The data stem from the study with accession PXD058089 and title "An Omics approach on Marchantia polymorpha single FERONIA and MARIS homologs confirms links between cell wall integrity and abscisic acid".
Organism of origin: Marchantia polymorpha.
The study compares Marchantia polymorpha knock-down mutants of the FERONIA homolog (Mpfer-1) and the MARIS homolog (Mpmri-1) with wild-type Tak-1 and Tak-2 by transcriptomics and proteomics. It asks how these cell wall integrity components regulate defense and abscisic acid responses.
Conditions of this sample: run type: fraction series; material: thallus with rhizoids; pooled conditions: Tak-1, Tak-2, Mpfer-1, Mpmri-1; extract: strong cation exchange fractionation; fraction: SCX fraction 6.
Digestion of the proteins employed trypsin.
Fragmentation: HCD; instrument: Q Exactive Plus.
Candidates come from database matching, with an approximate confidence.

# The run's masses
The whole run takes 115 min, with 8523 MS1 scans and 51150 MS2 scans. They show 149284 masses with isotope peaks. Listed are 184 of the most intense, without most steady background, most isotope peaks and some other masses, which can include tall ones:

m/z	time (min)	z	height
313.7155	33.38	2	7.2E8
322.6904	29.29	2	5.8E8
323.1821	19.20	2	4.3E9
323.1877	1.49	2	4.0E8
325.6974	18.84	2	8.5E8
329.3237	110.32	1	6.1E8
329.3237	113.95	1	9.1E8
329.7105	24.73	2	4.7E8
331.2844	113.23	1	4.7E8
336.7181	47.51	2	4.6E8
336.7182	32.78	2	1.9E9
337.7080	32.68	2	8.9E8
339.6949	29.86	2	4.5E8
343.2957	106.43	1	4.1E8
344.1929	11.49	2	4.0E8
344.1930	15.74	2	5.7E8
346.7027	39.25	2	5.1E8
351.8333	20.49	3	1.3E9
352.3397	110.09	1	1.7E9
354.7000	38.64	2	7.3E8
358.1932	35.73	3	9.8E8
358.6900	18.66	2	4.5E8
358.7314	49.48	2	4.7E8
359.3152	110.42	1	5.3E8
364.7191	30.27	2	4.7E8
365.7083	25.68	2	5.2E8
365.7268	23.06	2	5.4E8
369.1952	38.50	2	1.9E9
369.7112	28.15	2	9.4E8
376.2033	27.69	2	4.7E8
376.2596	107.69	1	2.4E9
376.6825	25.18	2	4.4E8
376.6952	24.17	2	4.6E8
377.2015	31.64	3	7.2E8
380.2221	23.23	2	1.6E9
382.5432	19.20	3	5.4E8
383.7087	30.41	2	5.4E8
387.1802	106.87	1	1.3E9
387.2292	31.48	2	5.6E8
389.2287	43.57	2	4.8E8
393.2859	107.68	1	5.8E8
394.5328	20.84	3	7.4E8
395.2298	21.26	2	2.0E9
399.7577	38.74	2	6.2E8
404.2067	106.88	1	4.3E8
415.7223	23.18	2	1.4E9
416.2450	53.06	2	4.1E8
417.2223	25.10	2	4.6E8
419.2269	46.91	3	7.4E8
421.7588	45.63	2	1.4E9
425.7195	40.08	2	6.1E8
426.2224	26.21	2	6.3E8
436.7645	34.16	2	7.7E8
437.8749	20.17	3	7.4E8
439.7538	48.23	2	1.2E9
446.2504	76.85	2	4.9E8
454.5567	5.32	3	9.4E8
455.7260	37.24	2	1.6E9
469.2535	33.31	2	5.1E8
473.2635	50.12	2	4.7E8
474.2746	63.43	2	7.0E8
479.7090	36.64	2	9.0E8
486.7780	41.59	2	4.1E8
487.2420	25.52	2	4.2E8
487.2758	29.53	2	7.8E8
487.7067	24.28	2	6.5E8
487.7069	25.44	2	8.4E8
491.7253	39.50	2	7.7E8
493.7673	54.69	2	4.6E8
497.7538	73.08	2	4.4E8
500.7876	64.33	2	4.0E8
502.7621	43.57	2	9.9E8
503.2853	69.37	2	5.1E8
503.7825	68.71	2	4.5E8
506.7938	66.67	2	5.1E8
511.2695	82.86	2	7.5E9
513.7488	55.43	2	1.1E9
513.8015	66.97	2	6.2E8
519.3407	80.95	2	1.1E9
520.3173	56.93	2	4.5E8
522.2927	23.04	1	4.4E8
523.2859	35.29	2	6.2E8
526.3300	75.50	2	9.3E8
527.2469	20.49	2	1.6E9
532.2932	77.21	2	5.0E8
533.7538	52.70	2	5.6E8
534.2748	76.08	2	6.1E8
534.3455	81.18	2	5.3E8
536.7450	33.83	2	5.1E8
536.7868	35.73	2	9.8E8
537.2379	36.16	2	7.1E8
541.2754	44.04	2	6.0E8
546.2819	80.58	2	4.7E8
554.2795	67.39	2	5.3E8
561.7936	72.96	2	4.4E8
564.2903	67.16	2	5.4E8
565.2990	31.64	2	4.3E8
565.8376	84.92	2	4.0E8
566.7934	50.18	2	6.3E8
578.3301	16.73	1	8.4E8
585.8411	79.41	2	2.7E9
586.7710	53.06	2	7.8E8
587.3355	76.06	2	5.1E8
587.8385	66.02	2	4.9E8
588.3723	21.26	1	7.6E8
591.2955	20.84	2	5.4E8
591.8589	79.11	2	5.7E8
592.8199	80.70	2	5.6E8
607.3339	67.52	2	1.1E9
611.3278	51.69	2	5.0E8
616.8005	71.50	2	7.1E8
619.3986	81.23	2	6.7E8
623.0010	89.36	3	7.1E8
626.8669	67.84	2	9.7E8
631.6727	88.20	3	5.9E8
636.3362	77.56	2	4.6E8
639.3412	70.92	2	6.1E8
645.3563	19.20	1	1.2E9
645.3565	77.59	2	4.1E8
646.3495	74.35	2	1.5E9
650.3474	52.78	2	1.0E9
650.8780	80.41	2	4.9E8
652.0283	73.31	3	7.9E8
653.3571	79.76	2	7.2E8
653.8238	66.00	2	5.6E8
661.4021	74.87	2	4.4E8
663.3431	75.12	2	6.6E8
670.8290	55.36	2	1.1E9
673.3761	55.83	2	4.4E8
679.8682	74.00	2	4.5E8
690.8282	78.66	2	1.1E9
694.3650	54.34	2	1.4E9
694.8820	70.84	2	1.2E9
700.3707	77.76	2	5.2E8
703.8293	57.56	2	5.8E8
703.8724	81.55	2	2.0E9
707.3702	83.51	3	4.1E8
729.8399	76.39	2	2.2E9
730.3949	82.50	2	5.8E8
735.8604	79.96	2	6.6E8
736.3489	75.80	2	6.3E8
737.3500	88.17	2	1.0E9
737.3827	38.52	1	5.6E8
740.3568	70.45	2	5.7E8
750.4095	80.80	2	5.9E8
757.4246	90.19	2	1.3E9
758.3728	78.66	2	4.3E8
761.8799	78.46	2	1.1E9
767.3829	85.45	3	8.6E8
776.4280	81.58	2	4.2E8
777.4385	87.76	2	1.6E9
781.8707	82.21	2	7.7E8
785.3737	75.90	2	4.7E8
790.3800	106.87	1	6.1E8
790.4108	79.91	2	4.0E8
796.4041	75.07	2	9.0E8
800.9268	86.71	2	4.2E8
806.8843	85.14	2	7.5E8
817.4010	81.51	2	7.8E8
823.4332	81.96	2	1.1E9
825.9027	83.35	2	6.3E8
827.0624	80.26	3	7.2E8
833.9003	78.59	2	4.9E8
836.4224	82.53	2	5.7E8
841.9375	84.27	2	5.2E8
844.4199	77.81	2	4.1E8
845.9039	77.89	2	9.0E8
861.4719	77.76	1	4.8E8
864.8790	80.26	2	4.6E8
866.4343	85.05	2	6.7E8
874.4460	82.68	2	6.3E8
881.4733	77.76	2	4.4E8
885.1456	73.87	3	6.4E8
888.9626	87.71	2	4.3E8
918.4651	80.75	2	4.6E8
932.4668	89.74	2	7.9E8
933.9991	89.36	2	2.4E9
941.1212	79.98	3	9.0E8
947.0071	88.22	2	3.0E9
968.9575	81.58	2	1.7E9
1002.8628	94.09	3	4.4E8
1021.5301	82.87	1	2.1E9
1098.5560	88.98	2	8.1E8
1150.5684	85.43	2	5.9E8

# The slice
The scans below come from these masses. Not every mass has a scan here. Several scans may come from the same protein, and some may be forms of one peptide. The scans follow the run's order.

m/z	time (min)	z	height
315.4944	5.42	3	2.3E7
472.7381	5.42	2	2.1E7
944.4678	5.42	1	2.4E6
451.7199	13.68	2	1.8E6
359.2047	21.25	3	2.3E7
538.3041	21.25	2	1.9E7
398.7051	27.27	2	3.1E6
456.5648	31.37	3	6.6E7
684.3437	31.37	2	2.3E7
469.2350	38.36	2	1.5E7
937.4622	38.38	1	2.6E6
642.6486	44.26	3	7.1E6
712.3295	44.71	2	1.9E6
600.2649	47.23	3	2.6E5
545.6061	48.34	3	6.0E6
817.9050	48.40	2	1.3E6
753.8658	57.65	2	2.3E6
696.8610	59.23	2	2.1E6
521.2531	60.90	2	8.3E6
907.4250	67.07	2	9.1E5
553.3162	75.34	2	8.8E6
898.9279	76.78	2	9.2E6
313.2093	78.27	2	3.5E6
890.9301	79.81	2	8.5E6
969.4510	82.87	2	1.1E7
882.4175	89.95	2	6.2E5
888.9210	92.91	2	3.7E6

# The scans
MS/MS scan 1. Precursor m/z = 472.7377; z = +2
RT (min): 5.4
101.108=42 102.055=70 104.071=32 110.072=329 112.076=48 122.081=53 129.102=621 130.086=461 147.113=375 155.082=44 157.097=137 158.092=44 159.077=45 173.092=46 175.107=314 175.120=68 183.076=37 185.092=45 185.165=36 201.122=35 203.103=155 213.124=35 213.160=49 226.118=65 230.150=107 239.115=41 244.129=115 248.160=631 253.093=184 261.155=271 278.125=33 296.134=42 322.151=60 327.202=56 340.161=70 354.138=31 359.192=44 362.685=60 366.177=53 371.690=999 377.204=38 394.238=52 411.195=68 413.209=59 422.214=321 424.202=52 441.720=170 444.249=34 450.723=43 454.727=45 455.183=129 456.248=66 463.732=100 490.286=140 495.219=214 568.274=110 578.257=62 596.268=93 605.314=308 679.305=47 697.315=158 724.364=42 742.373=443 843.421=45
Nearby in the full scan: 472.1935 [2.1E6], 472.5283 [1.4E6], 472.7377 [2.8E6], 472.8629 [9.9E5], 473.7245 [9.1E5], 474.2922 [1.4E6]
Candidate: TTHDLETK
Confidence: 0.99
Protein: 5-oxoprolinase (AXG93_4666s1210, A0A176W262)
Fragment assignments:
y1 +K: 147.11
y2 +T: 248.16
y3 +E: 377.20
y4 +L: 490.29
y5 +D: 605.31
y6 +H: 742.37
y6++: 371.69
y7 +T: 843.42
y7++: 422.21
b2 +TT: 203.10
b3 +H: 340.16
b4 +D: 455.18
b5 +L: 568.27
b6 +E: 697.32
y1-H2O: 129.10
y1-NH3: 130.09
y2-H2O: 230.15
y3-H2O: 359.19
y6-H2O: 724.36
y6-H2O++: 362.69
y7-H2O++: 413.21
b2-H2O: 185.09
b3-H2O: 322.15
b6-H2O: 679.31
a2: 175.11
p-H2O++: 463.73
int. TH: 239.12
int. HD: 253.09
int. THD: 354.14
int. HDL: 366.18
int. HDLE: 495.22
immonium K: 101.11
immonium E: 102.06
immonium H: 110.07

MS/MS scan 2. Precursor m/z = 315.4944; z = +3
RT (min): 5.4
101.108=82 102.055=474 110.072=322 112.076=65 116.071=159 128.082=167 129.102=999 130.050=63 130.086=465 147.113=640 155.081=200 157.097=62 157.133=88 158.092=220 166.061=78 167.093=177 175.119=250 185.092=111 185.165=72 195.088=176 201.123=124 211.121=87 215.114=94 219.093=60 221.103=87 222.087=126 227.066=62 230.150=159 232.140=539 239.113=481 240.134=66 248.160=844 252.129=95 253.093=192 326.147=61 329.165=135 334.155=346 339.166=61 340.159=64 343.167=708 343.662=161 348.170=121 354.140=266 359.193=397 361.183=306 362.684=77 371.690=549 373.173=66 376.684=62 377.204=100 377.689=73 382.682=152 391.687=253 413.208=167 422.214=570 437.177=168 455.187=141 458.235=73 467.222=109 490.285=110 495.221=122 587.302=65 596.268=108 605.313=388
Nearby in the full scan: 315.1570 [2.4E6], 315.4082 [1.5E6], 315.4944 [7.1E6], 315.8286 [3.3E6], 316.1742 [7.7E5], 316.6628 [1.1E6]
Same neutral mass as scan 1, in a different charge state and at about the same time. The peaks in common include that scan's b4, y1, y2, y3, y4, y5, y6++ and y7++.
Candidate: TTHDLETK
Confidence: 0.99
Protein: 5-oxoprolinase (AXG93_4666s1210, A0A176W262)
Fragment assignments:
y1 +K: 147.11
y2 +T: 248.16
y3 +E: 377.20
y4 +L: 490.29
y5 +D: 605.31
y6++ +H: 371.69
y7++ +T: 422.21
b3 +TTH: 340.16
b4 +D: 455.19
y1-H2O: 129.10
y1-NH3: 130.09
y2-H2O: 230.15
y2-NH3++: 116.07
y3-H2O: 359.19
y5-H2O: 587.30
y6-H2O++: 362.68
y7-H2O++: 413.21
b2-H2O: 185.09
b4-H2O: 437.18
b4-H2O++: 219.09
int. TH-H2O: 221.10
int. TH: 239.11
int. HD: 253.09
int. THD: 354.14
int. THDL: 467.22
int. HDLE: 495.22
immonium K: 101.11
immonium E: 102.06
immonium H: 110.07

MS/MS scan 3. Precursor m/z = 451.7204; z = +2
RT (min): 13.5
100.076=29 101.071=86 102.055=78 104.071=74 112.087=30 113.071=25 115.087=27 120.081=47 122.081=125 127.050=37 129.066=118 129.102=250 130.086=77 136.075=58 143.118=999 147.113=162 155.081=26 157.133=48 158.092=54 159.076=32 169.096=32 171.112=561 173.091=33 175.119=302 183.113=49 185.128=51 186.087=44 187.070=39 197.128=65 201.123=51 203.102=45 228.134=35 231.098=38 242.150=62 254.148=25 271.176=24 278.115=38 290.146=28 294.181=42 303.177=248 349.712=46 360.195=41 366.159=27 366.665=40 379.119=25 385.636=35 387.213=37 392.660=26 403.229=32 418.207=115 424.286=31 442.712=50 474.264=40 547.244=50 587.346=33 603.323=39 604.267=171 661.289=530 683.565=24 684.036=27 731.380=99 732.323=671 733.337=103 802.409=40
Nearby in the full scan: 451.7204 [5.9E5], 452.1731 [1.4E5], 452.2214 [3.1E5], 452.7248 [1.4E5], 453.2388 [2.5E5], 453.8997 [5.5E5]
Candidate: GLAGGEDGAR
Confidence: 0.99
Protein: 5-oxoprolinase (AXG93_4666s1210, A0A176W262)
Fragment assignments:
y1 +R: 175.12
y3 +GA: 303.18
y4 +D: 418.21
y5 +E: 547.24
y6 +G: 604.27
y7 +G: 661.29
y8 +A: 732.32
y8++: 366.67
b2 +GL: 171.11
b3 +A: 242.15
y1-NH3: 158.09
a2: 143.12
p-H2O++: 442.71
int. AG-CO: 101.07
int. AG: 129.07
int. LA-CO: 157.13
int. GE-CO: 159.08
int. LA: 185.13
int. AGG: 186.09
int. GE: 187.07
immonium E: 102.06
immonium R-NH3: 112.09

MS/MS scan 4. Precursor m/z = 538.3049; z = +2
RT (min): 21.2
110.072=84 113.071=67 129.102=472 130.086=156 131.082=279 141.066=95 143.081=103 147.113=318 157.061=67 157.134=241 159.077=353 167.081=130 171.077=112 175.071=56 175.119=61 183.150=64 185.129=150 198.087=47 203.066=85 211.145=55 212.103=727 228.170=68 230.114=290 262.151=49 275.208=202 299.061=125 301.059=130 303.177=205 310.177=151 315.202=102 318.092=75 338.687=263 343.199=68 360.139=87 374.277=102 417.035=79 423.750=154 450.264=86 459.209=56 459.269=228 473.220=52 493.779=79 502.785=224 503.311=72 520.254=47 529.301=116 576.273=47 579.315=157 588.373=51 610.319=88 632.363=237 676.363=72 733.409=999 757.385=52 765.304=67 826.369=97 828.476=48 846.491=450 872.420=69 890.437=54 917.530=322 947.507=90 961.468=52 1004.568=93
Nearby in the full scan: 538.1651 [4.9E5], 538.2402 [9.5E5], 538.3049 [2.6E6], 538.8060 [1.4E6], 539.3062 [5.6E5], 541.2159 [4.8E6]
Candidate: ASALTEEVKK
Confidence: 0.99
Protein: 5-oxoprolinase (AXG93_4666s1210, A0A176W262)
Fragment assignments:
y1 +K: 147.11
y2 +K: 275.21
y3 +V: 374.28
y5 +EE: 632.36
y6 +T: 733.41
y7 +L: 846.49
y7++: 423.75
y8 +A: 917.53
y8++: 459.27
y9 +S: 1004.57
y9++: 502.79
b2 +AS: 159.08
b3 +A: 230.11
b4 +L: 343.20
y1-H2O: 129.10
y1-NH3: 130.09
y7-H2O: 828.48
y8-H2O++: 450.26
y9-H2O++: 493.78
b2-H2O: 141.07
b3-H2O: 212.10
a2: 131.08
a4: 315.20
p-H2O++: 529.30
int. AL-CO: 157.13
int. AL: 185.13
int. VK: 228.17
int. TEE: 360.14
int. TEEV: 459.21

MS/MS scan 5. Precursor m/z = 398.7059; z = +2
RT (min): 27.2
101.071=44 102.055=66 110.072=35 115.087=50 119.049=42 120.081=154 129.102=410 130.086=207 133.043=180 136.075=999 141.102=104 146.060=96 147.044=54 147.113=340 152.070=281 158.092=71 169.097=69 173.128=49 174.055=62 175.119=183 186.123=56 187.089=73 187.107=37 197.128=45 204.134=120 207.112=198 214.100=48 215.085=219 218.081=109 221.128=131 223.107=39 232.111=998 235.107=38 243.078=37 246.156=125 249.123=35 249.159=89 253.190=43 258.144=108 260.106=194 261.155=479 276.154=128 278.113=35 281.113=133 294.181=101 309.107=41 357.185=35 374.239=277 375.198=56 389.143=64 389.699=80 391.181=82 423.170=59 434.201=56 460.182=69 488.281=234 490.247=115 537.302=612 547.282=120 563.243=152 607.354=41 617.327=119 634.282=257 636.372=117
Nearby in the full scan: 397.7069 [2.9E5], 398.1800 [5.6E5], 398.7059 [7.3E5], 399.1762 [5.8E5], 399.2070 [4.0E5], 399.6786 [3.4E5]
Candidate: C[+57.0215]VYLGGK
Confidence: 0.99
Protein: 5-oxoprolinase (AXG93_4666s1210, A0A176W262)
Fragment assignments:
y1 +K: 147.11
y2 +G: 204.13
y3 +G: 261.16
y4 +L: 374.24
y5 +Y: 537.30
y6 +V: 636.37
b2 +C[+57.0215]V: 260.11
b3 +Y: 423.17
y1-H2O: 129.10
y1-NH3: 130.09
y2-H2O: 186.12
y2-NH3: 187.11
a1: 133.04
a2: 232.11
p-H2O++: 389.70
immonium Y: 136.08

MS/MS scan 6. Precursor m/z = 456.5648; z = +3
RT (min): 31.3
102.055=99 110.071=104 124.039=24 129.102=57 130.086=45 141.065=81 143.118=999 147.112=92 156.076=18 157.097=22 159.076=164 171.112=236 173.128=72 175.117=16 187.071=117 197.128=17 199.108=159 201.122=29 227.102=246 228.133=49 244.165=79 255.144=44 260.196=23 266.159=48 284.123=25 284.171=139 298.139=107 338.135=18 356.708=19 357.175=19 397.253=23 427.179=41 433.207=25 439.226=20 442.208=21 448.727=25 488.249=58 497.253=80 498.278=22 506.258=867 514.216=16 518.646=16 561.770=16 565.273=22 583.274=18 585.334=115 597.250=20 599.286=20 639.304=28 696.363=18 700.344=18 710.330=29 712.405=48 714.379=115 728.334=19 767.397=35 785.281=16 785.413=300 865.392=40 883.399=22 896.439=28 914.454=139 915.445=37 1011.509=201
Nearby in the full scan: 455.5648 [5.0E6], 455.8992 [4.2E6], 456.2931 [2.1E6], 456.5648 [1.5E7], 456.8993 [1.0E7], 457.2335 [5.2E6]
Candidate: AVGEPEAESTLHK
Confidence: 0.99
Protein: 5-oxoprolinase (AXG93_4666s1210, A0A176W262)
Fragment assignments:
y1 +K: 147.11
y2 +H: 284.17
y3 +L: 397.25
y5 +ST: 585.33
y6 +E: 714.38
y7 +A: 785.41
y8 +E: 914.45
y9 +P: 1011.51
y9++: 506.26
y11++ +GE: 599.29
b2 +AV: 171.11
b3 +G: 228.13
b4 +E: 357.18
b6 +PE: 583.27
y1-H2O: 129.10
y1-NH3: 130.09
y2-H2O: 266.16
y6-H2O: 696.36
y7-H2O: 767.40
y8-H2O: 896.44
y8-H2O++: 448.73
y9-H2O++: 497.25
y10-H2O++: 561.77
a2: 143.12
int. VG: 157.10
int. GE-CO: 159.08
int. GE: 187.07
int. EP-CO: 199.11
int. EP: 227.10
int. GEP: 284.12
int. PEA: 298.14
int. EPEA: 427.18
int. STLH: 439.23
int. PEAES: 514.22
immonium E: 102.06
immonium H: 110.07

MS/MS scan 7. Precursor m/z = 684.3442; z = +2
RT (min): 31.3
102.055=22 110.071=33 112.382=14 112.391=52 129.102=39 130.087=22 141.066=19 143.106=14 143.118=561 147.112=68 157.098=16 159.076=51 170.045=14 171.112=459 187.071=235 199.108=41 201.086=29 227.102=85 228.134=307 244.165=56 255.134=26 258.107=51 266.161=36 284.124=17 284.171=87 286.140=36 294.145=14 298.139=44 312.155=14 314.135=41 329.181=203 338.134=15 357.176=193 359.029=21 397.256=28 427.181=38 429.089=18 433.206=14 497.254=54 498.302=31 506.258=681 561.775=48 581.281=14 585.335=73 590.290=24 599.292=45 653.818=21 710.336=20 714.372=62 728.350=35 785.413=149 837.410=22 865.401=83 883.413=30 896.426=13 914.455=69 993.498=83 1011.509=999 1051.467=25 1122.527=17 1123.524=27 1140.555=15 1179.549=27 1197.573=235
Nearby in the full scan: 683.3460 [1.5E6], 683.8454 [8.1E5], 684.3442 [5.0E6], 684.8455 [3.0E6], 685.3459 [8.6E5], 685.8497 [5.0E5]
The same neutral mass as scan 6, in a different charge state and at about the same time. The peaks in common include scan 6's y3, y5, y6, y7, y8, y9, y9++ and y11++.
Candidate: AVGEPEAESTLHK
Confidence: 0.99
Protein: 5-oxoprolinase (AXG93_4666s1210, A0A176W262)
Fragment assignments:
y1 +K: 147.11
y2 +H: 284.17
y3 +L: 397.26
y4 +T: 498.30
y5 +S: 585.34
y6 +E: 714.37
y7 +A: 785.41
y8 +E: 914.46
y9 +P: 1011.51
y9++: 506.26
y10 +E: 1140.56
y11 +G: 1197.57
y11++: 599.29
b2 +AV: 171.11
b3 +G: 228.13
b4 +E: 357.18
y1-H2O: 129.10
y1-NH3: 130.09
y2-H2O: 266.16
y9-H2O: 993.50
y9-H2O++: 497.25
y10-NH3: 1123.52
y10-H2O++: 561.78
y11-H2O++: 590.29
a2: 143.12
a4: 329.18
int. VG: 157.10
int. GE-CO: 159.08
int. GE: 187.07
int. EP-CO: 199.11
int. EA: 201.09
int. EP: 227.10
int. GEP: 284.12
int. VGE: 286.14
int. PEA: 298.14
int. EPEA: 427.18
immonium E: 102.06
immonium H: 110.07

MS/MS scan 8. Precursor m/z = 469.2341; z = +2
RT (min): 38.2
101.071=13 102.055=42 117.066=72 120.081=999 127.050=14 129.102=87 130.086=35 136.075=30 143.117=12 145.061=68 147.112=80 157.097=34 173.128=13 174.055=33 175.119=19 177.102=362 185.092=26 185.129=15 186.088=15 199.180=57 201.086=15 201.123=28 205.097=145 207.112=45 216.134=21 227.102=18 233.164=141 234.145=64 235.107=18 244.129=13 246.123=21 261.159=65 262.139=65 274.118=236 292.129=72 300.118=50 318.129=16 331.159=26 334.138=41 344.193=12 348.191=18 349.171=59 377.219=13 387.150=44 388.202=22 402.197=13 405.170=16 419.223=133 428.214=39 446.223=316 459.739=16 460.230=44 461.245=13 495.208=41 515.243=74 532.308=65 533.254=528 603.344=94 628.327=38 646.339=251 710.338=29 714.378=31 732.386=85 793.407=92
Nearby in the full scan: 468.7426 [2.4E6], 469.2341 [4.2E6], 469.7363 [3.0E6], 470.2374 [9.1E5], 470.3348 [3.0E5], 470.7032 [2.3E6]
Candidate: GSFLSPSDK
Confidence: 0.99
Protein: 5-oxoprolinase (AXG93_4666s1210, A0A176W262)
Fragment assignments:
y1 +K: 147.11
y2 +D: 262.14
y3 +S: 349.17
y4 +P: 446.22
y5 +S: 533.25
y6 +L: 646.34
y7 +F: 793.41
b2 +GS: 145.06
b3 +F: 292.13
y1-H2O: 129.10
y1-NH3: 130.09
y2-H2O: 244.13
y3-H2O: 331.16
y4-H2O: 428.21
y5-H2O: 515.24
y6-H2O: 628.33
y7-H2O++: 388.20
b2-H2O: 127.05
b3-H2O: 274.12
a2: 117.07
p-H2O++: 460.23
int. SP-CO: 157.10
int. LS-CO: 173.13
int. SP: 185.09
int. LS: 201.12
int. SF-CO: 207.11
int. FL-CO: 233.16
int. SF: 235.11
int. FL: 261.16
int. PSD: 300.12
int. SFL: 348.19
int. SPSD: 387.15
immonium F: 120.08

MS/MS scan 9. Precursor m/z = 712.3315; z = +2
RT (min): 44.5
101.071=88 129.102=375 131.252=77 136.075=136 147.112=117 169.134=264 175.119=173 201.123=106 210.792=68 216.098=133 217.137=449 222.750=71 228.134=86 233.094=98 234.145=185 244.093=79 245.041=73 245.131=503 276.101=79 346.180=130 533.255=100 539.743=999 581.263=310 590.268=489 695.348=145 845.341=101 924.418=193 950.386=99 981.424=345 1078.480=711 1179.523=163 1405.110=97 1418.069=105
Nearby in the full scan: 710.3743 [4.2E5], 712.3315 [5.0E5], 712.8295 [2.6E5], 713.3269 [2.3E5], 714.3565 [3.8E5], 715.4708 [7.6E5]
Candidate: IMTPGGGGYGPSDSK
Confidence: 0.99
Protein: 5-oxoprolinase (AXG93_4666s1210, A0A176W262)
Fragment assignments:
y1 +K: 147.11
y2 +S: 234.15
y5 +PSD: 533.26
y11: 981.42
y12 +P: 1078.48
y12++: 539.74
y13 +T: 1179.52
b2 +IM: 245.13
b3 +T: 346.18
y1-H2O: 129.10
y13-H2O++: 581.26
a2: 217.14
int. MT: 233.09
immonium Y: 136.08

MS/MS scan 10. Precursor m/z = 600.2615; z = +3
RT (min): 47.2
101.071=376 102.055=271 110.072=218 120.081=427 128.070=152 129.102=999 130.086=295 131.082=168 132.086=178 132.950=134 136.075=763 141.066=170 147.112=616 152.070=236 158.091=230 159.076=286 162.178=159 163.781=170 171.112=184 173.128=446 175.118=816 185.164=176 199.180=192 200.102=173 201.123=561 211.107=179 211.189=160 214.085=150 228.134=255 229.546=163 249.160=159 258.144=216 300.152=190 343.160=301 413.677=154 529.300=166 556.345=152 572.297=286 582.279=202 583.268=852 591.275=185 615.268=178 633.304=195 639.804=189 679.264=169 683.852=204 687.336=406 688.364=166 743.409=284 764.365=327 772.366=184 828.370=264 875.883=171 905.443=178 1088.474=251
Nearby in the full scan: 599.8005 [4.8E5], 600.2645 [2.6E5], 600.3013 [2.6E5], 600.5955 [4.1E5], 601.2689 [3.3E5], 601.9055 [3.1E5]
Candidate: unknown

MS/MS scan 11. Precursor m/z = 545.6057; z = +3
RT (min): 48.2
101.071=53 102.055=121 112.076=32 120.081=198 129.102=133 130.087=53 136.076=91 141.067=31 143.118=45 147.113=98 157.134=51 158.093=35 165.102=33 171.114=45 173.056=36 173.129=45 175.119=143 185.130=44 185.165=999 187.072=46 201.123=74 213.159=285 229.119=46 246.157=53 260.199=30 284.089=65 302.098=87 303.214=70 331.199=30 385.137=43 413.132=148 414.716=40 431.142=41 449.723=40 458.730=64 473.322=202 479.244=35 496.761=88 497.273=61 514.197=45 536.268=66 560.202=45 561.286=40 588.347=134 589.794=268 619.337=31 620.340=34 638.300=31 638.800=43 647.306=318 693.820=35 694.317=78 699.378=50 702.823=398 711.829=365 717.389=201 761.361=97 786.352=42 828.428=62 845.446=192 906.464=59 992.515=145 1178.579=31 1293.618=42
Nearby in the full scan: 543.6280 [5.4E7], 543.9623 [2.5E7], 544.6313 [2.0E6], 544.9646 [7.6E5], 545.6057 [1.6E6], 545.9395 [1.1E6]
Candidate: LVEN[+0.9840]GEFQEDGIRK
Confidence: 0.99
Protein: 5-oxoprolinase (AXG93_4666s1210, A0A176W262)
Fragment assignments:
y1 +K: 147.11
y2 +R: 303.21
y4 +GI: 473.32
y5 +D: 588.35
y6 +E: 717.39
y7 +Q: 845.45
y8 +F: 992.52
y8++: 496.76
y9++ +E: 561.29
y10 +G: 1178.58
y10++: 589.79
y11 +N[+0.9840]: 1293.62
y11++: 647.31
y12++ +E: 711.83
y13++ +V: 761.36
b2 +LV: 213.16
y1-H2O: 129.10
y1-NH3: 130.09
y6-H2O: 699.38
y7-NH3: 828.43
y7-NH3++: 414.72
y11-H2O++: 638.30
y11-NH3++: 638.80
y12-H2O++: 702.82
a2: 185.17
int. GI-CO: 143.12
int. GI: 171.11
int. N[+0.9840]G: 173.06
int. GE: 187.07
int. VE-CO: 201.12
int. VE: 229.12
int. EN[+0.9840]G-H2O: 284.09
int. EN[+0.9840]G: 302.10
int. EN[+0.9840]GE: 431.14
immonium Q: 101.07
immonium E: 102.06
immonium F: 120.08

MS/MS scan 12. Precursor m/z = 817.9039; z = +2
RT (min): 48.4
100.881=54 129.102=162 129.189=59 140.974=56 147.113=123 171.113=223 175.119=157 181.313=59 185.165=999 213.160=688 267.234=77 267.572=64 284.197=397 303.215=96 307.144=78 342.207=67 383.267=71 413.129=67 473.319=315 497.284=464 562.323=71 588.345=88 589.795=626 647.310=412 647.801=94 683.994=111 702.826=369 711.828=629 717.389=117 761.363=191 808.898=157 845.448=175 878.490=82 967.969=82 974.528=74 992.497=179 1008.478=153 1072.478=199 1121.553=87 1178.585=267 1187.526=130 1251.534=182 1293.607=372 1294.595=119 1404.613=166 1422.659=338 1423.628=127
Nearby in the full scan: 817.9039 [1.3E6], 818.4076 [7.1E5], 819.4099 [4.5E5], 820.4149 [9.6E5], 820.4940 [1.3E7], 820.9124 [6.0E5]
The same neutral mass as scan 11, in a different charge state and at about the same time. Recurring here: scan 11's y6, y7, y10, y10++, y11, y11++, y12++ and y13++.
Candidate: LVEN[+0.9840]GEFQEDGIRK
Confidence: 0.99
Protein: 5-oxoprolinase (AXG93_4666s1210, A0A176W262)
Fragment assignments:
y1 +K: 147.11
y2 +R: 303.22
y4 +GI: 473.32
y5 +D: 588.35
y6 +E: 717.39
y7 +Q: 845.45
y9 +EF: 1121.55
y10 +G: 1178.59
y10++: 589.80
y11 +N[+0.9840]: 1293.61
y11++: 647.31
y12 +E: 1422.66
y12++: 711.83
y13++ +V: 761.36
b2 +LV: 213.16
b3 +E: 342.21
y1-H2O: 129.10
y12-H2O++: 702.83
a2: 185.17
p-H2O++: 808.90
int. GI: 171.11

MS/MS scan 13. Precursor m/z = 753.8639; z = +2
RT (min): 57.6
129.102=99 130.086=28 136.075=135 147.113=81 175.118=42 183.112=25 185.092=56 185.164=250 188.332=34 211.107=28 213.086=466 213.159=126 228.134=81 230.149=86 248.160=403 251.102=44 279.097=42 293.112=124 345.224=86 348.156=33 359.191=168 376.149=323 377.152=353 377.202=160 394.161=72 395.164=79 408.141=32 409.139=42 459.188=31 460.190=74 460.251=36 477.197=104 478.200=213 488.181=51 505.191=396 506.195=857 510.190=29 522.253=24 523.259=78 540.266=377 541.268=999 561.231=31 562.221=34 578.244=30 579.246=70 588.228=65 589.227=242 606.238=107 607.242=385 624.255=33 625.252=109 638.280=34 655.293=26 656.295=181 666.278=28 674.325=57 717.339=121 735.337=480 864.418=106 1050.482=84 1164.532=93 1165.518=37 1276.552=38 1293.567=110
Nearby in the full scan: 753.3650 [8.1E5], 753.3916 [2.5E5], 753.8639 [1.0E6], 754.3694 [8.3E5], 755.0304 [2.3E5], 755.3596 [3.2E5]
Candidate: LVENGEFQEDGIR isolated at M+1
Confidence: 0.90
Protein: 5-oxoprolinase (AXG93_4666s1210, A0A176W262)
Fragment assignments:
y1 +R: 175.12
y3 +GI: 345.22
y4 +D: 460.25
y7 +FQE: 864.42
y9 +GE: 1050.48
y10 +N: 1164.53
y11 +E: 1293.57
b2 +LV: 213.16
y11-NH3: 1276.55
y11-H2O++: 638.28
a2: 185.16

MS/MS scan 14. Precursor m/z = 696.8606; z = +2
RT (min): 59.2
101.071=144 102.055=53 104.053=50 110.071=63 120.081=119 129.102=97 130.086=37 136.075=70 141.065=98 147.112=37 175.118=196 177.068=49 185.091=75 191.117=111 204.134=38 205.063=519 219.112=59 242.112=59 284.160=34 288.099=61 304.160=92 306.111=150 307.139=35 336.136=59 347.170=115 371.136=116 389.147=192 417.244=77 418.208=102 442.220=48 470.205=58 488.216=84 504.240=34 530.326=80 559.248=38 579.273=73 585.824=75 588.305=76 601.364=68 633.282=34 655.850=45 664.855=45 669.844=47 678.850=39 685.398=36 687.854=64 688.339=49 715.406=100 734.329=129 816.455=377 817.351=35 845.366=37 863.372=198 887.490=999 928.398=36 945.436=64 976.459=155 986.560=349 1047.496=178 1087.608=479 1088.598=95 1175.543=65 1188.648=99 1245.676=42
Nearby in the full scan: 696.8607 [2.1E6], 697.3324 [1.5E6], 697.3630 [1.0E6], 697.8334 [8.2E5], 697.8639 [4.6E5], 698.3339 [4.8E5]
Candidate: M[+15.9949]GTTVATNALLER
Confidence: 0.99
Protein: 5-oxoprolinase (AXG93_4666s1210, A0A176W262)
Fragment assignments:
y1 +R: 175.12
y2 +E: 304.16
y3 +L: 417.24
y4 +L: 530.33
y5 +A: 601.36
y6 +N: 715.41
y7 +T: 816.46
y8 +A: 887.49
y9 +V: 986.56
y10 +T: 1087.61
y11 +T: 1188.65
y12 +G: 1245.68
b2 +M[+15.9949]G: 205.06
b3 +T: 306.11
y11-H2O++: 585.82
b2-CH4SO: 141.07
b3-CH4SO: 242.11
b3-H2O: 288.10
b4-H2O: 389.15
b5-H2O: 488.22
b6-H2O: 559.25
a2: 177.07
p-CH4SO++: 664.86
p-H2O++: 687.85
p-NH3++: 688.34
immonium E: 102.06
immonium M: 104.05
Probable second peptide in the scan: AFQALETEAEER, 2+, precursor 697.33. Ions: b2 219.11, b3 347.17, b4 418.21, y4 504.24, y5 633.28, y6 734.33, y7 863.37, y8 976.46, y9 1047.50, y10 1175.54

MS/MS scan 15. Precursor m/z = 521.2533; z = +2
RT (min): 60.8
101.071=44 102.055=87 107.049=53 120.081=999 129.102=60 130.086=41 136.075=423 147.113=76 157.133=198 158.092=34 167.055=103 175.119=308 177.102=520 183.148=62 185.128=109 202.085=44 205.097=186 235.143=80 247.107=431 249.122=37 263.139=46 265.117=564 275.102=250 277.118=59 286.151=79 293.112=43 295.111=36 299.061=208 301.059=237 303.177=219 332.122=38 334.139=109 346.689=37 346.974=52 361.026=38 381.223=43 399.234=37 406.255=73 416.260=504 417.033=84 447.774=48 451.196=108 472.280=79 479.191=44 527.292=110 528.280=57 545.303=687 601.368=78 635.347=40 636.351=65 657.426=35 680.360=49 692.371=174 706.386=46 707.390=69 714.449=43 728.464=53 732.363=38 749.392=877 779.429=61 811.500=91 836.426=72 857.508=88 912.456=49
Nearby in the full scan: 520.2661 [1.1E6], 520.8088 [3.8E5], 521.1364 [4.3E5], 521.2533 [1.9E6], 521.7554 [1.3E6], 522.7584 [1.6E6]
Candidate: EYGFELQR
Confidence: 0.99
Protein: 5-oxoprolinase (AXG93_4666s1210, A0A176W262)
Fragment assignments:
y1 +R: 175.12
y2 +Q: 303.18
y3 +L: 416.26
y4 +E: 545.30
y5 +F: 692.37
y5++: 346.69
y6 +G: 749.39
y7 +Y: 912.46
b2 +EY: 293.11
y1-NH3: 158.09
y2-NH3: 286.15
y3-NH3: 399.23
y4-H2O: 527.29
y4-NH3: 528.28
y6-NH3: 732.36
b2-H2O: 275.10
b3-H2O: 332.12
b4-H2O: 479.19
a1: 102.06
a2: 265.12
int. GF-CO: 177.10
int. GF: 205.10
int. FE-CO: 249.12
int. FE: 277.12
int. GFE: 334.14
immonium Q: 101.07
immonium F: 120.08
immonium Y: 136.08

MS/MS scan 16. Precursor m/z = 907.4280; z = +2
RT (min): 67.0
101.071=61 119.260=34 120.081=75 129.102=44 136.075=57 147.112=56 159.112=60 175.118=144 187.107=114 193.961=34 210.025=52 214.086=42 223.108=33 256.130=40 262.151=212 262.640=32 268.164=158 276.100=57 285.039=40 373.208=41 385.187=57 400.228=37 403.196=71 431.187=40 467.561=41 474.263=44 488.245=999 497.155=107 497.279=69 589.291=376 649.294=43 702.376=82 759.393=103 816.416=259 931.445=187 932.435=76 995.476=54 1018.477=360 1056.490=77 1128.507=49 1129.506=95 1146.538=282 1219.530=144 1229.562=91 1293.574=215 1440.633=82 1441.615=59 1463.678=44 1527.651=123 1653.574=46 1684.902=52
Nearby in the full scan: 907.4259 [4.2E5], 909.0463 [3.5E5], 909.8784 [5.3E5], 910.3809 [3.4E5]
Candidate: VSVSFM[+15.9949]QSDGGLTPESR isolated at M+1
Confidence: 0.99
Protein: 5-oxoprolinase (AXG93_4666s1210, A0A176W262)
Fragment assignments:
y1 +R: 175.12
y2 +S: 262.15
y4 +PE: 488.25
y5 +T: 589.29
y6 +L: 702.38
y7 +G: 759.39
y8 +G: 816.42
y9 +D: 931.45
y10 +S: 1018.48
y11 +Q: 1146.54
y12 +M[+15.9949]: 1293.57
y13 +F: 1440.63
y14 +S: 1527.65
b2 +VS: 187.11
b4 +VS: 373.21
y11-H2O: 1128.51
y11-NH3: 1129.51
y14-CH4SO: 1463.68
b3-H2O: 268.16
b6-H2O: 649.29
a2: 159.11
int. M[+15.9949]Q: 276.10
immonium Q: 101.07
immonium F: 120.08

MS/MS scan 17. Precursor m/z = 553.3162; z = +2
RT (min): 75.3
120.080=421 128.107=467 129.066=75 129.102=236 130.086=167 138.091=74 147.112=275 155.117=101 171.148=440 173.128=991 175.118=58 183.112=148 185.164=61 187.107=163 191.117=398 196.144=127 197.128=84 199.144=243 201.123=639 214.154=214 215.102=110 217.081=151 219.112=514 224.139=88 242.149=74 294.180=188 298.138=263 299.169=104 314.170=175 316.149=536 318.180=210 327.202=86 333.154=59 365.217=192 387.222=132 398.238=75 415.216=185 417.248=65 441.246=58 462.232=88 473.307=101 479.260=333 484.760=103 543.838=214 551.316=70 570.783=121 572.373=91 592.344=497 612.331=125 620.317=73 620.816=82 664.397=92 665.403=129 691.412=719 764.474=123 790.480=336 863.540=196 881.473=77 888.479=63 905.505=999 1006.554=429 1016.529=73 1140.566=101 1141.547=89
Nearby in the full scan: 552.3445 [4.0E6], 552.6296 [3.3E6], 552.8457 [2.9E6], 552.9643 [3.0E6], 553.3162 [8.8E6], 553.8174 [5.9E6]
Candidate: VTDVVLNAFK
Confidence: 0.99
Protein: 5-oxoprolinase (AXG93_4666s1210, A0A176W262)
Fragment assignments:
y1 +K: 147.11
y2 +F: 294.18
y3 +A: 365.22
y4 +N: 479.26
y5 +L: 592.34
y6 +V: 691.41
y7 +V: 790.48
y8 +D: 905.51
y9 +T: 1006.55
b2 +VT: 201.12
b3 +D: 316.15
b4 +V: 415.22
y1-H2O: 129.10
y1-NH3: 130.09
y4-NH3: 462.23
y8-NH3: 888.48
b2-H2O: 183.11
b3-H2O: 298.14
a2: 173.13
a4: 387.22
int. VV-CO: 171.15
int. DV-CO: 187.11
int. AF-CO: 191.12
int. VV: 199.14
int. DV: 215.10
int. TD: 217.08
int. AF: 219.11
int. LNA: 299.17
int. DVV: 314.17
int. VLN: 327.20
int. NAF: 333.15
int. VLNA: 398.24
immonium F: 120.08

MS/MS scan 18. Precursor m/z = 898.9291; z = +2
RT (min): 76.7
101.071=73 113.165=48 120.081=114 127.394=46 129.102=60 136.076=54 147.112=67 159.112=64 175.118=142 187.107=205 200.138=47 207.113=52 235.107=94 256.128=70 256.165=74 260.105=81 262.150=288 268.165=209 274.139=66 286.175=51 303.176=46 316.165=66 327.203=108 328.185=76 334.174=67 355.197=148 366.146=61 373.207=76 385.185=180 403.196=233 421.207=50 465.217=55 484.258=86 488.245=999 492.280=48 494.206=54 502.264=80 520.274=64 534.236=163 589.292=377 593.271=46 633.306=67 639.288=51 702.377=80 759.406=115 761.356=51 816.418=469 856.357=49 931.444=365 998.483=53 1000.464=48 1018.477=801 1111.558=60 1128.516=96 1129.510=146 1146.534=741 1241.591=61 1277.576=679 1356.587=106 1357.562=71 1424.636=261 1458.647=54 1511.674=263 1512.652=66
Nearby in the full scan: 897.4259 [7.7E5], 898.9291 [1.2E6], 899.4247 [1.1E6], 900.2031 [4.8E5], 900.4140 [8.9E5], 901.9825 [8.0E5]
Candidate: VSVSFMQSDGGLTPESR
Confidence: 0.99
Protein: 5-oxoprolinase (AXG93_4666s1210, A0A176W262)
Fragment assignments:
y1 +R: 175.12
y2 +S: 262.15
y4 +PE: 488.25
y5 +T: 589.29
y6 +L: 702.38
y8 +GG: 816.42
y9 +D: 931.44
y10 +S: 1018.48
y11 +Q: 1146.53
y12 +M: 1277.58
y12++: 639.29
y13 +F: 1424.64
y14 +S: 1511.67
b2 +VS: 187.11
b3 +V: 286.18
b4 +S: 373.21
b5 +F: 520.27
y10-H2O: 1000.46
y11-H2O: 1128.52
y11-NH3: 1129.51
b3-H2O: 268.17
b4-H2O: 355.20
b5-H2O: 502.26
b6-H2O: 633.31
b7-H2O: 761.36
a2: 159.11
a5: 492.28
int. SF-CO: 207.11
int. SF: 235.11
int. SVS-H2O: 256.13
int. MQ: 260.11
int. SVS: 274.14
int. VSF-H2O: 316.17
int. VSF: 334.17
int. SFM: 366.15
int. SVSF: 421.21
int. VSFM: 465.22
int. SFMQ: 494.21
immonium Q: 101.07
immonium F: 120.08

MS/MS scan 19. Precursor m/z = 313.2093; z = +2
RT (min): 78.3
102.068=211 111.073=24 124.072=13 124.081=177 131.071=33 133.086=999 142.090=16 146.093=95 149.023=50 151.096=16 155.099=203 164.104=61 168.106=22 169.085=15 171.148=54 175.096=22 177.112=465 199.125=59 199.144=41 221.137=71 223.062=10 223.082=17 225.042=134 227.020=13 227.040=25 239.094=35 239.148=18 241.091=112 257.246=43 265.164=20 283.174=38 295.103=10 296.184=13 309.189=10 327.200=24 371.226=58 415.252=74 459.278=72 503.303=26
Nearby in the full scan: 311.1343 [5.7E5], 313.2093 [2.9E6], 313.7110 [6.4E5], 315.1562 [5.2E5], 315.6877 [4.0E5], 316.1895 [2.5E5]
Candidate: no reliable match

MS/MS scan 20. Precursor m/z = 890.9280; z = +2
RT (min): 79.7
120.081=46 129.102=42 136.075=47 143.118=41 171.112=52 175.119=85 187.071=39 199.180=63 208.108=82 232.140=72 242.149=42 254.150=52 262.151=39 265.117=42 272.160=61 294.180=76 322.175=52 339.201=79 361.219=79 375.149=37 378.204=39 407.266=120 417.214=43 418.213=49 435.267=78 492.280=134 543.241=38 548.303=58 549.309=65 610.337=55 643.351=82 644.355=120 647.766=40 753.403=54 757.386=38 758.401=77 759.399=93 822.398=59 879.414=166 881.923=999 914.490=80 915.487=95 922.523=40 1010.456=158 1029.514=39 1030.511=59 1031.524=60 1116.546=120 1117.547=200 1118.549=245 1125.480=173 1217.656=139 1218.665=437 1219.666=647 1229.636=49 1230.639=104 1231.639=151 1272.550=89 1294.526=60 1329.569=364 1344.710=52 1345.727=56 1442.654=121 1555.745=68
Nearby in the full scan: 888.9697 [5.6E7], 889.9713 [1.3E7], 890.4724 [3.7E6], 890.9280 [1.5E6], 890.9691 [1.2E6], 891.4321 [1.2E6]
Candidate: QPIIGFDMGGTSTDVSR
Confidence: 0.99
Protein: 5-oxoprolinase (AXG93_4666s1210, A0A176W262)
Fragment assignments:
y1 +R: 175.12
y2 +S: 262.15
y3 +V: 361.22
y8: 822.40
y9 +G: 879.41
y10 +M: 1010.46
y11 +D: 1125.48
y12 +F: 1272.55
y13 +G: 1329.57
y14 +I: 1442.65
y15 +I: 1555.75
b3 +QPI: 339.20
b2-H2O: 208.11
b3-NH3: 322.18
b5-NH3: 492.28
p-H2O++: 881.92
int. IG-CO: 143.12
int. IG: 171.11
immonium F: 120.08

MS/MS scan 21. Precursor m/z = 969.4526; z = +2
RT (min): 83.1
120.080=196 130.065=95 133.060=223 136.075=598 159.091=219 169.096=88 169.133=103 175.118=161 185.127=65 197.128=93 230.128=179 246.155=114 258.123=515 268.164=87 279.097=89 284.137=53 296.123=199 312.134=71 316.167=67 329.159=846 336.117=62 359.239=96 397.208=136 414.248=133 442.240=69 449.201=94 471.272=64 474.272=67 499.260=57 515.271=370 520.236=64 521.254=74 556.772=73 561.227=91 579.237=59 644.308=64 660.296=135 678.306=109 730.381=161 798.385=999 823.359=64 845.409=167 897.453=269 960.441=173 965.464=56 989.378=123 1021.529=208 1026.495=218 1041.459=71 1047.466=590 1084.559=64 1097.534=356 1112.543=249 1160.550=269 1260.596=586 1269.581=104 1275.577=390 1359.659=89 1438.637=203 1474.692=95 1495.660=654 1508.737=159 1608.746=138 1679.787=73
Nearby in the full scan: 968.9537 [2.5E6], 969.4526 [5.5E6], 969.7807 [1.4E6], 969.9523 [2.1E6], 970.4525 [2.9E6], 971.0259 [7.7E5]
Candidate: GGTFTDVYAEVPGEPGWR
Confidence: 0.99
Protein: 5-oxoprolinase (AXG93_4666s1210, A0A176W262)
Fragment assignments:
y1 +R: 175.12
y4 +PGW: 515.27
y5 +E: 644.31
y7 +PG: 798.39
y8 +V: 897.45
y9 +E: 1026.50
y10 +A: 1097.53
y11 +Y: 1260.60
y12 +V: 1359.66
y13 +D: 1474.69
b6: 579.24
b7 +V: 678.31
b6-H2O: 561.23
b7-H2O: 660.30
b8-H2O: 823.36
p-H2O++: 960.44
int. AEVP: 397.21
int. DVYA: 449.20
immonium F: 120.08
immonium Y: 136.08
immonium W: 159.09
Probable second peptide in the scan: WAALGYDISDDQQDIAR, 2+, precursor 968.96. Ions: y2 246.16, b2 258.12, b3 329.16, y3 359.24, b4 442.24, b5 499.26, y6 730.38, y7 845.41, y9 1047.47, y10 1160.55, y11 1275.58, y12 1438.64, y13 1495.66, y14 1608.75, y15 1679.79

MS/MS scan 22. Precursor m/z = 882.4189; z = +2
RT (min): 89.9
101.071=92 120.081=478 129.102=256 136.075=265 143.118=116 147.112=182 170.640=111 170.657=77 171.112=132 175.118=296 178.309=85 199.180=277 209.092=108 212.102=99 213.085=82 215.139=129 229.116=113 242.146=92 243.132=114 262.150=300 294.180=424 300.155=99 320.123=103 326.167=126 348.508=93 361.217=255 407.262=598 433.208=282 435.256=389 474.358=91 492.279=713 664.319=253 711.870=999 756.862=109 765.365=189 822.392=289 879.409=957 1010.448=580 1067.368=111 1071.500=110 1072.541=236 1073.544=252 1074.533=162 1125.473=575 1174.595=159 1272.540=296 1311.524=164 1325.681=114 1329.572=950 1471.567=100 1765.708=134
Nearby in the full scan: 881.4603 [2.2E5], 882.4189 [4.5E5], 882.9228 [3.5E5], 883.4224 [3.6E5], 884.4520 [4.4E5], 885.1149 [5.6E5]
Relative to scan 20, this peptide measures about 17.02 Da lighter. Recurring here: scan 20's y2, y3, y8, y9, y10, y11, y12 and y13.
Candidate: [-17.0265]-QPIIGFDMGGTSTDVSR
Confidence: 0.99
Protein: 5-oxoprolinase (AXG93_4666s1210, A0A176W262)
Fragment assignments:
y1 +R: 175.12
y2 +S: 262.15
y3 +V: 361.22
y6 +STD: 664.32
y7 +T: 765.37
y8 +G: 822.39
y9 +G: 879.41
y10 +M: 1010.45
y11 +D: 1125.47
y12 +F: 1272.54
y13 +G: 1329.57
b2 +[-17.0265]-QP: 209.09
b4 +II: 435.26
b5 +G: 492.28
a3: 294.18
a4: 407.26
int. IG-CO: 143.12
int. IG: 171.11
int. GFD: 320.12
int. IGFD: 433.21
immonium Q: 101.07
immonium F: 120.08

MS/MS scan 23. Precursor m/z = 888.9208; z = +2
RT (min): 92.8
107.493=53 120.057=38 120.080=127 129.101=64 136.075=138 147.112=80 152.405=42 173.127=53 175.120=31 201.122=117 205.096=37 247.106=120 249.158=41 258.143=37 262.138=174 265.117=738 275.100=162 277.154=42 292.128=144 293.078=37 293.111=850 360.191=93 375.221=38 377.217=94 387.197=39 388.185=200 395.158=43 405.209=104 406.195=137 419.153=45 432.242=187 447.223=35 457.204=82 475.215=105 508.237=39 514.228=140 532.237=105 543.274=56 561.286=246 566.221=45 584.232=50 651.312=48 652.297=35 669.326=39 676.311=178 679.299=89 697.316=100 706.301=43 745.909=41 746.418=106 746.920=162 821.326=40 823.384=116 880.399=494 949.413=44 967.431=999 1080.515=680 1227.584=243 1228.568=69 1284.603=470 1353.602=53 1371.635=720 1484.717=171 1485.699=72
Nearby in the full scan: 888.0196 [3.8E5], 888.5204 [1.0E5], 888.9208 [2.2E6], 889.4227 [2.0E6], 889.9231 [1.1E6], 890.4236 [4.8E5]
Candidate: EYLSGFLSGFDEGLDK
Confidence: 0.99
Protein: 5-oxoprolinase (AXG93_4666s1210, A0A176W262)
Fragment assignments:
y1 +K: 147.11
y2 +D: 262.14
y3 +L: 375.22
y4 +G: 432.24
y5 +E: 561.29
y6 +D: 676.31
y7 +F: 823.38
y8 +G: 880.40
y9 +S: 967.43
y10 +L: 1080.52
y11 +F: 1227.58
y12 +G: 1284.60
y13 +S: 1371.64
y14 +L: 1484.72
b2 +EY: 293.11
b3 +L: 406.20
b6 +SGF: 697.32
y1-H2O: 129.10
y5-H2O: 543.27
y9-H2O: 949.41
b2-H2O: 275.10
b3-H2O: 388.19
b4-H2O: 475.22
b5-H2O: 532.24
b6-H2O: 679.30
a2: 265.12
int. LS-CO: 173.13
int. LS: 201.12
int. GF: 205.10
int. YL-CO: 249.16
int. LSG: 258.14
int. YL: 277.15
int. SGF: 292.13
int. LSGF: 405.21
immonium F: 120.08
immonium Y: 136.08

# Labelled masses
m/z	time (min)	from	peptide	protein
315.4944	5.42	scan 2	TTHDLETK	5-oxoprolinase (A0A176W262)
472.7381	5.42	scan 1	TTHDLETK	5-oxoprolinase (A0A176W262)
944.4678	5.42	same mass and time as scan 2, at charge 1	TTHDLETK	5-oxoprolinase (A0A176W262)
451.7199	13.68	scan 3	GLAGGEDGAR	5-oxoprolinase (A0A176W262)
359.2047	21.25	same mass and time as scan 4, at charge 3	ASALTEEVKK	5-oxoprolinase (A0A176W262)
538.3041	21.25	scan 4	ASALTEEVKK	5-oxoprolinase (A0A176W262)
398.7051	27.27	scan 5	C[+57.0215]VYLGGK	5-oxoprolinase (A0A176W262)
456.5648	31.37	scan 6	AVGEPEAESTLHK	5-oxoprolinase (A0A176W262)
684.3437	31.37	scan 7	AVGEPEAESTLHK	5-oxoprolinase (A0A176W262)
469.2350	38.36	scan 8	GSFLSPSDK	5-oxoprolinase (A0A176W262)
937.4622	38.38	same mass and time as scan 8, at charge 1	GSFLSPSDK	5-oxoprolinase (A0A176W262)
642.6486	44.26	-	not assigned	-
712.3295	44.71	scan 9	IMTPGGGGYGPSDSK	5-oxoprolinase (A0A176W262)
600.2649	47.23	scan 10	not assigned	-
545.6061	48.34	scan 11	LVEN[+0.9840]GEFQEDGIRK	5-oxoprolinase (A0A176W262)
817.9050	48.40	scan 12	LVEN[+0.9840]GEFQEDGIRK	5-oxoprolinase (A0A176W262)
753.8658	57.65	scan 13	LVENGEFQEDGIR isolated at M+1	5-oxoprolinase (A0A176W262)
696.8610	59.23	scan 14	M[+15.9949]GTTVATNALLER	5-oxoprolinase (A0A176W262)
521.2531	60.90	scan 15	EYGFELQR	5-oxoprolinase (A0A176W262)
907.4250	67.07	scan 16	VSVSFM[+15.9949]QSDGGLTPESR isolated at M+1	5-oxoprolinase (A0A176W262)
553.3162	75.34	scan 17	VTDVVLNAFK	5-oxoprolinase (A0A176W262)
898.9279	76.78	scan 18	VSVSFMQSDGGLTPESR	5-oxoprolinase (A0A176W262)
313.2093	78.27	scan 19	not assigned	-
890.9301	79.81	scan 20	QPIIGFDMGGTSTDVSR	5-oxoprolinase (A0A176W262)
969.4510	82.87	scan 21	GGTFTDVYAEVPGEPGWR	5-oxoprolinase (A0A176W262)
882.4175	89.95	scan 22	[-17.0265]-QPIIGFDMGGTSTDVSR	5-oxoprolinase (A0A176W262)
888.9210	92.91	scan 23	EYLSGFLSGFDEGLDK	5-oxoprolinase (A0A176W262)

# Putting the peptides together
- Scans 1, 2, 3, 4, 5, 6, 7, 8, 9, 11, 12, 13, 14, 15, 16, 17, 18, 20, 21, 22 and 23: 16 peptides of 5-oxoprolinase (AXG93_4666s1210, A0A176W262). These scans cover residues 20-37, 85-97, 258-290, 311-335, 562-571, 623-630, 657-669, 889-902, 1083-1091, 1105-1114, 1224-1233, 1245-1251 and 1264-1278 of its 1278 residues.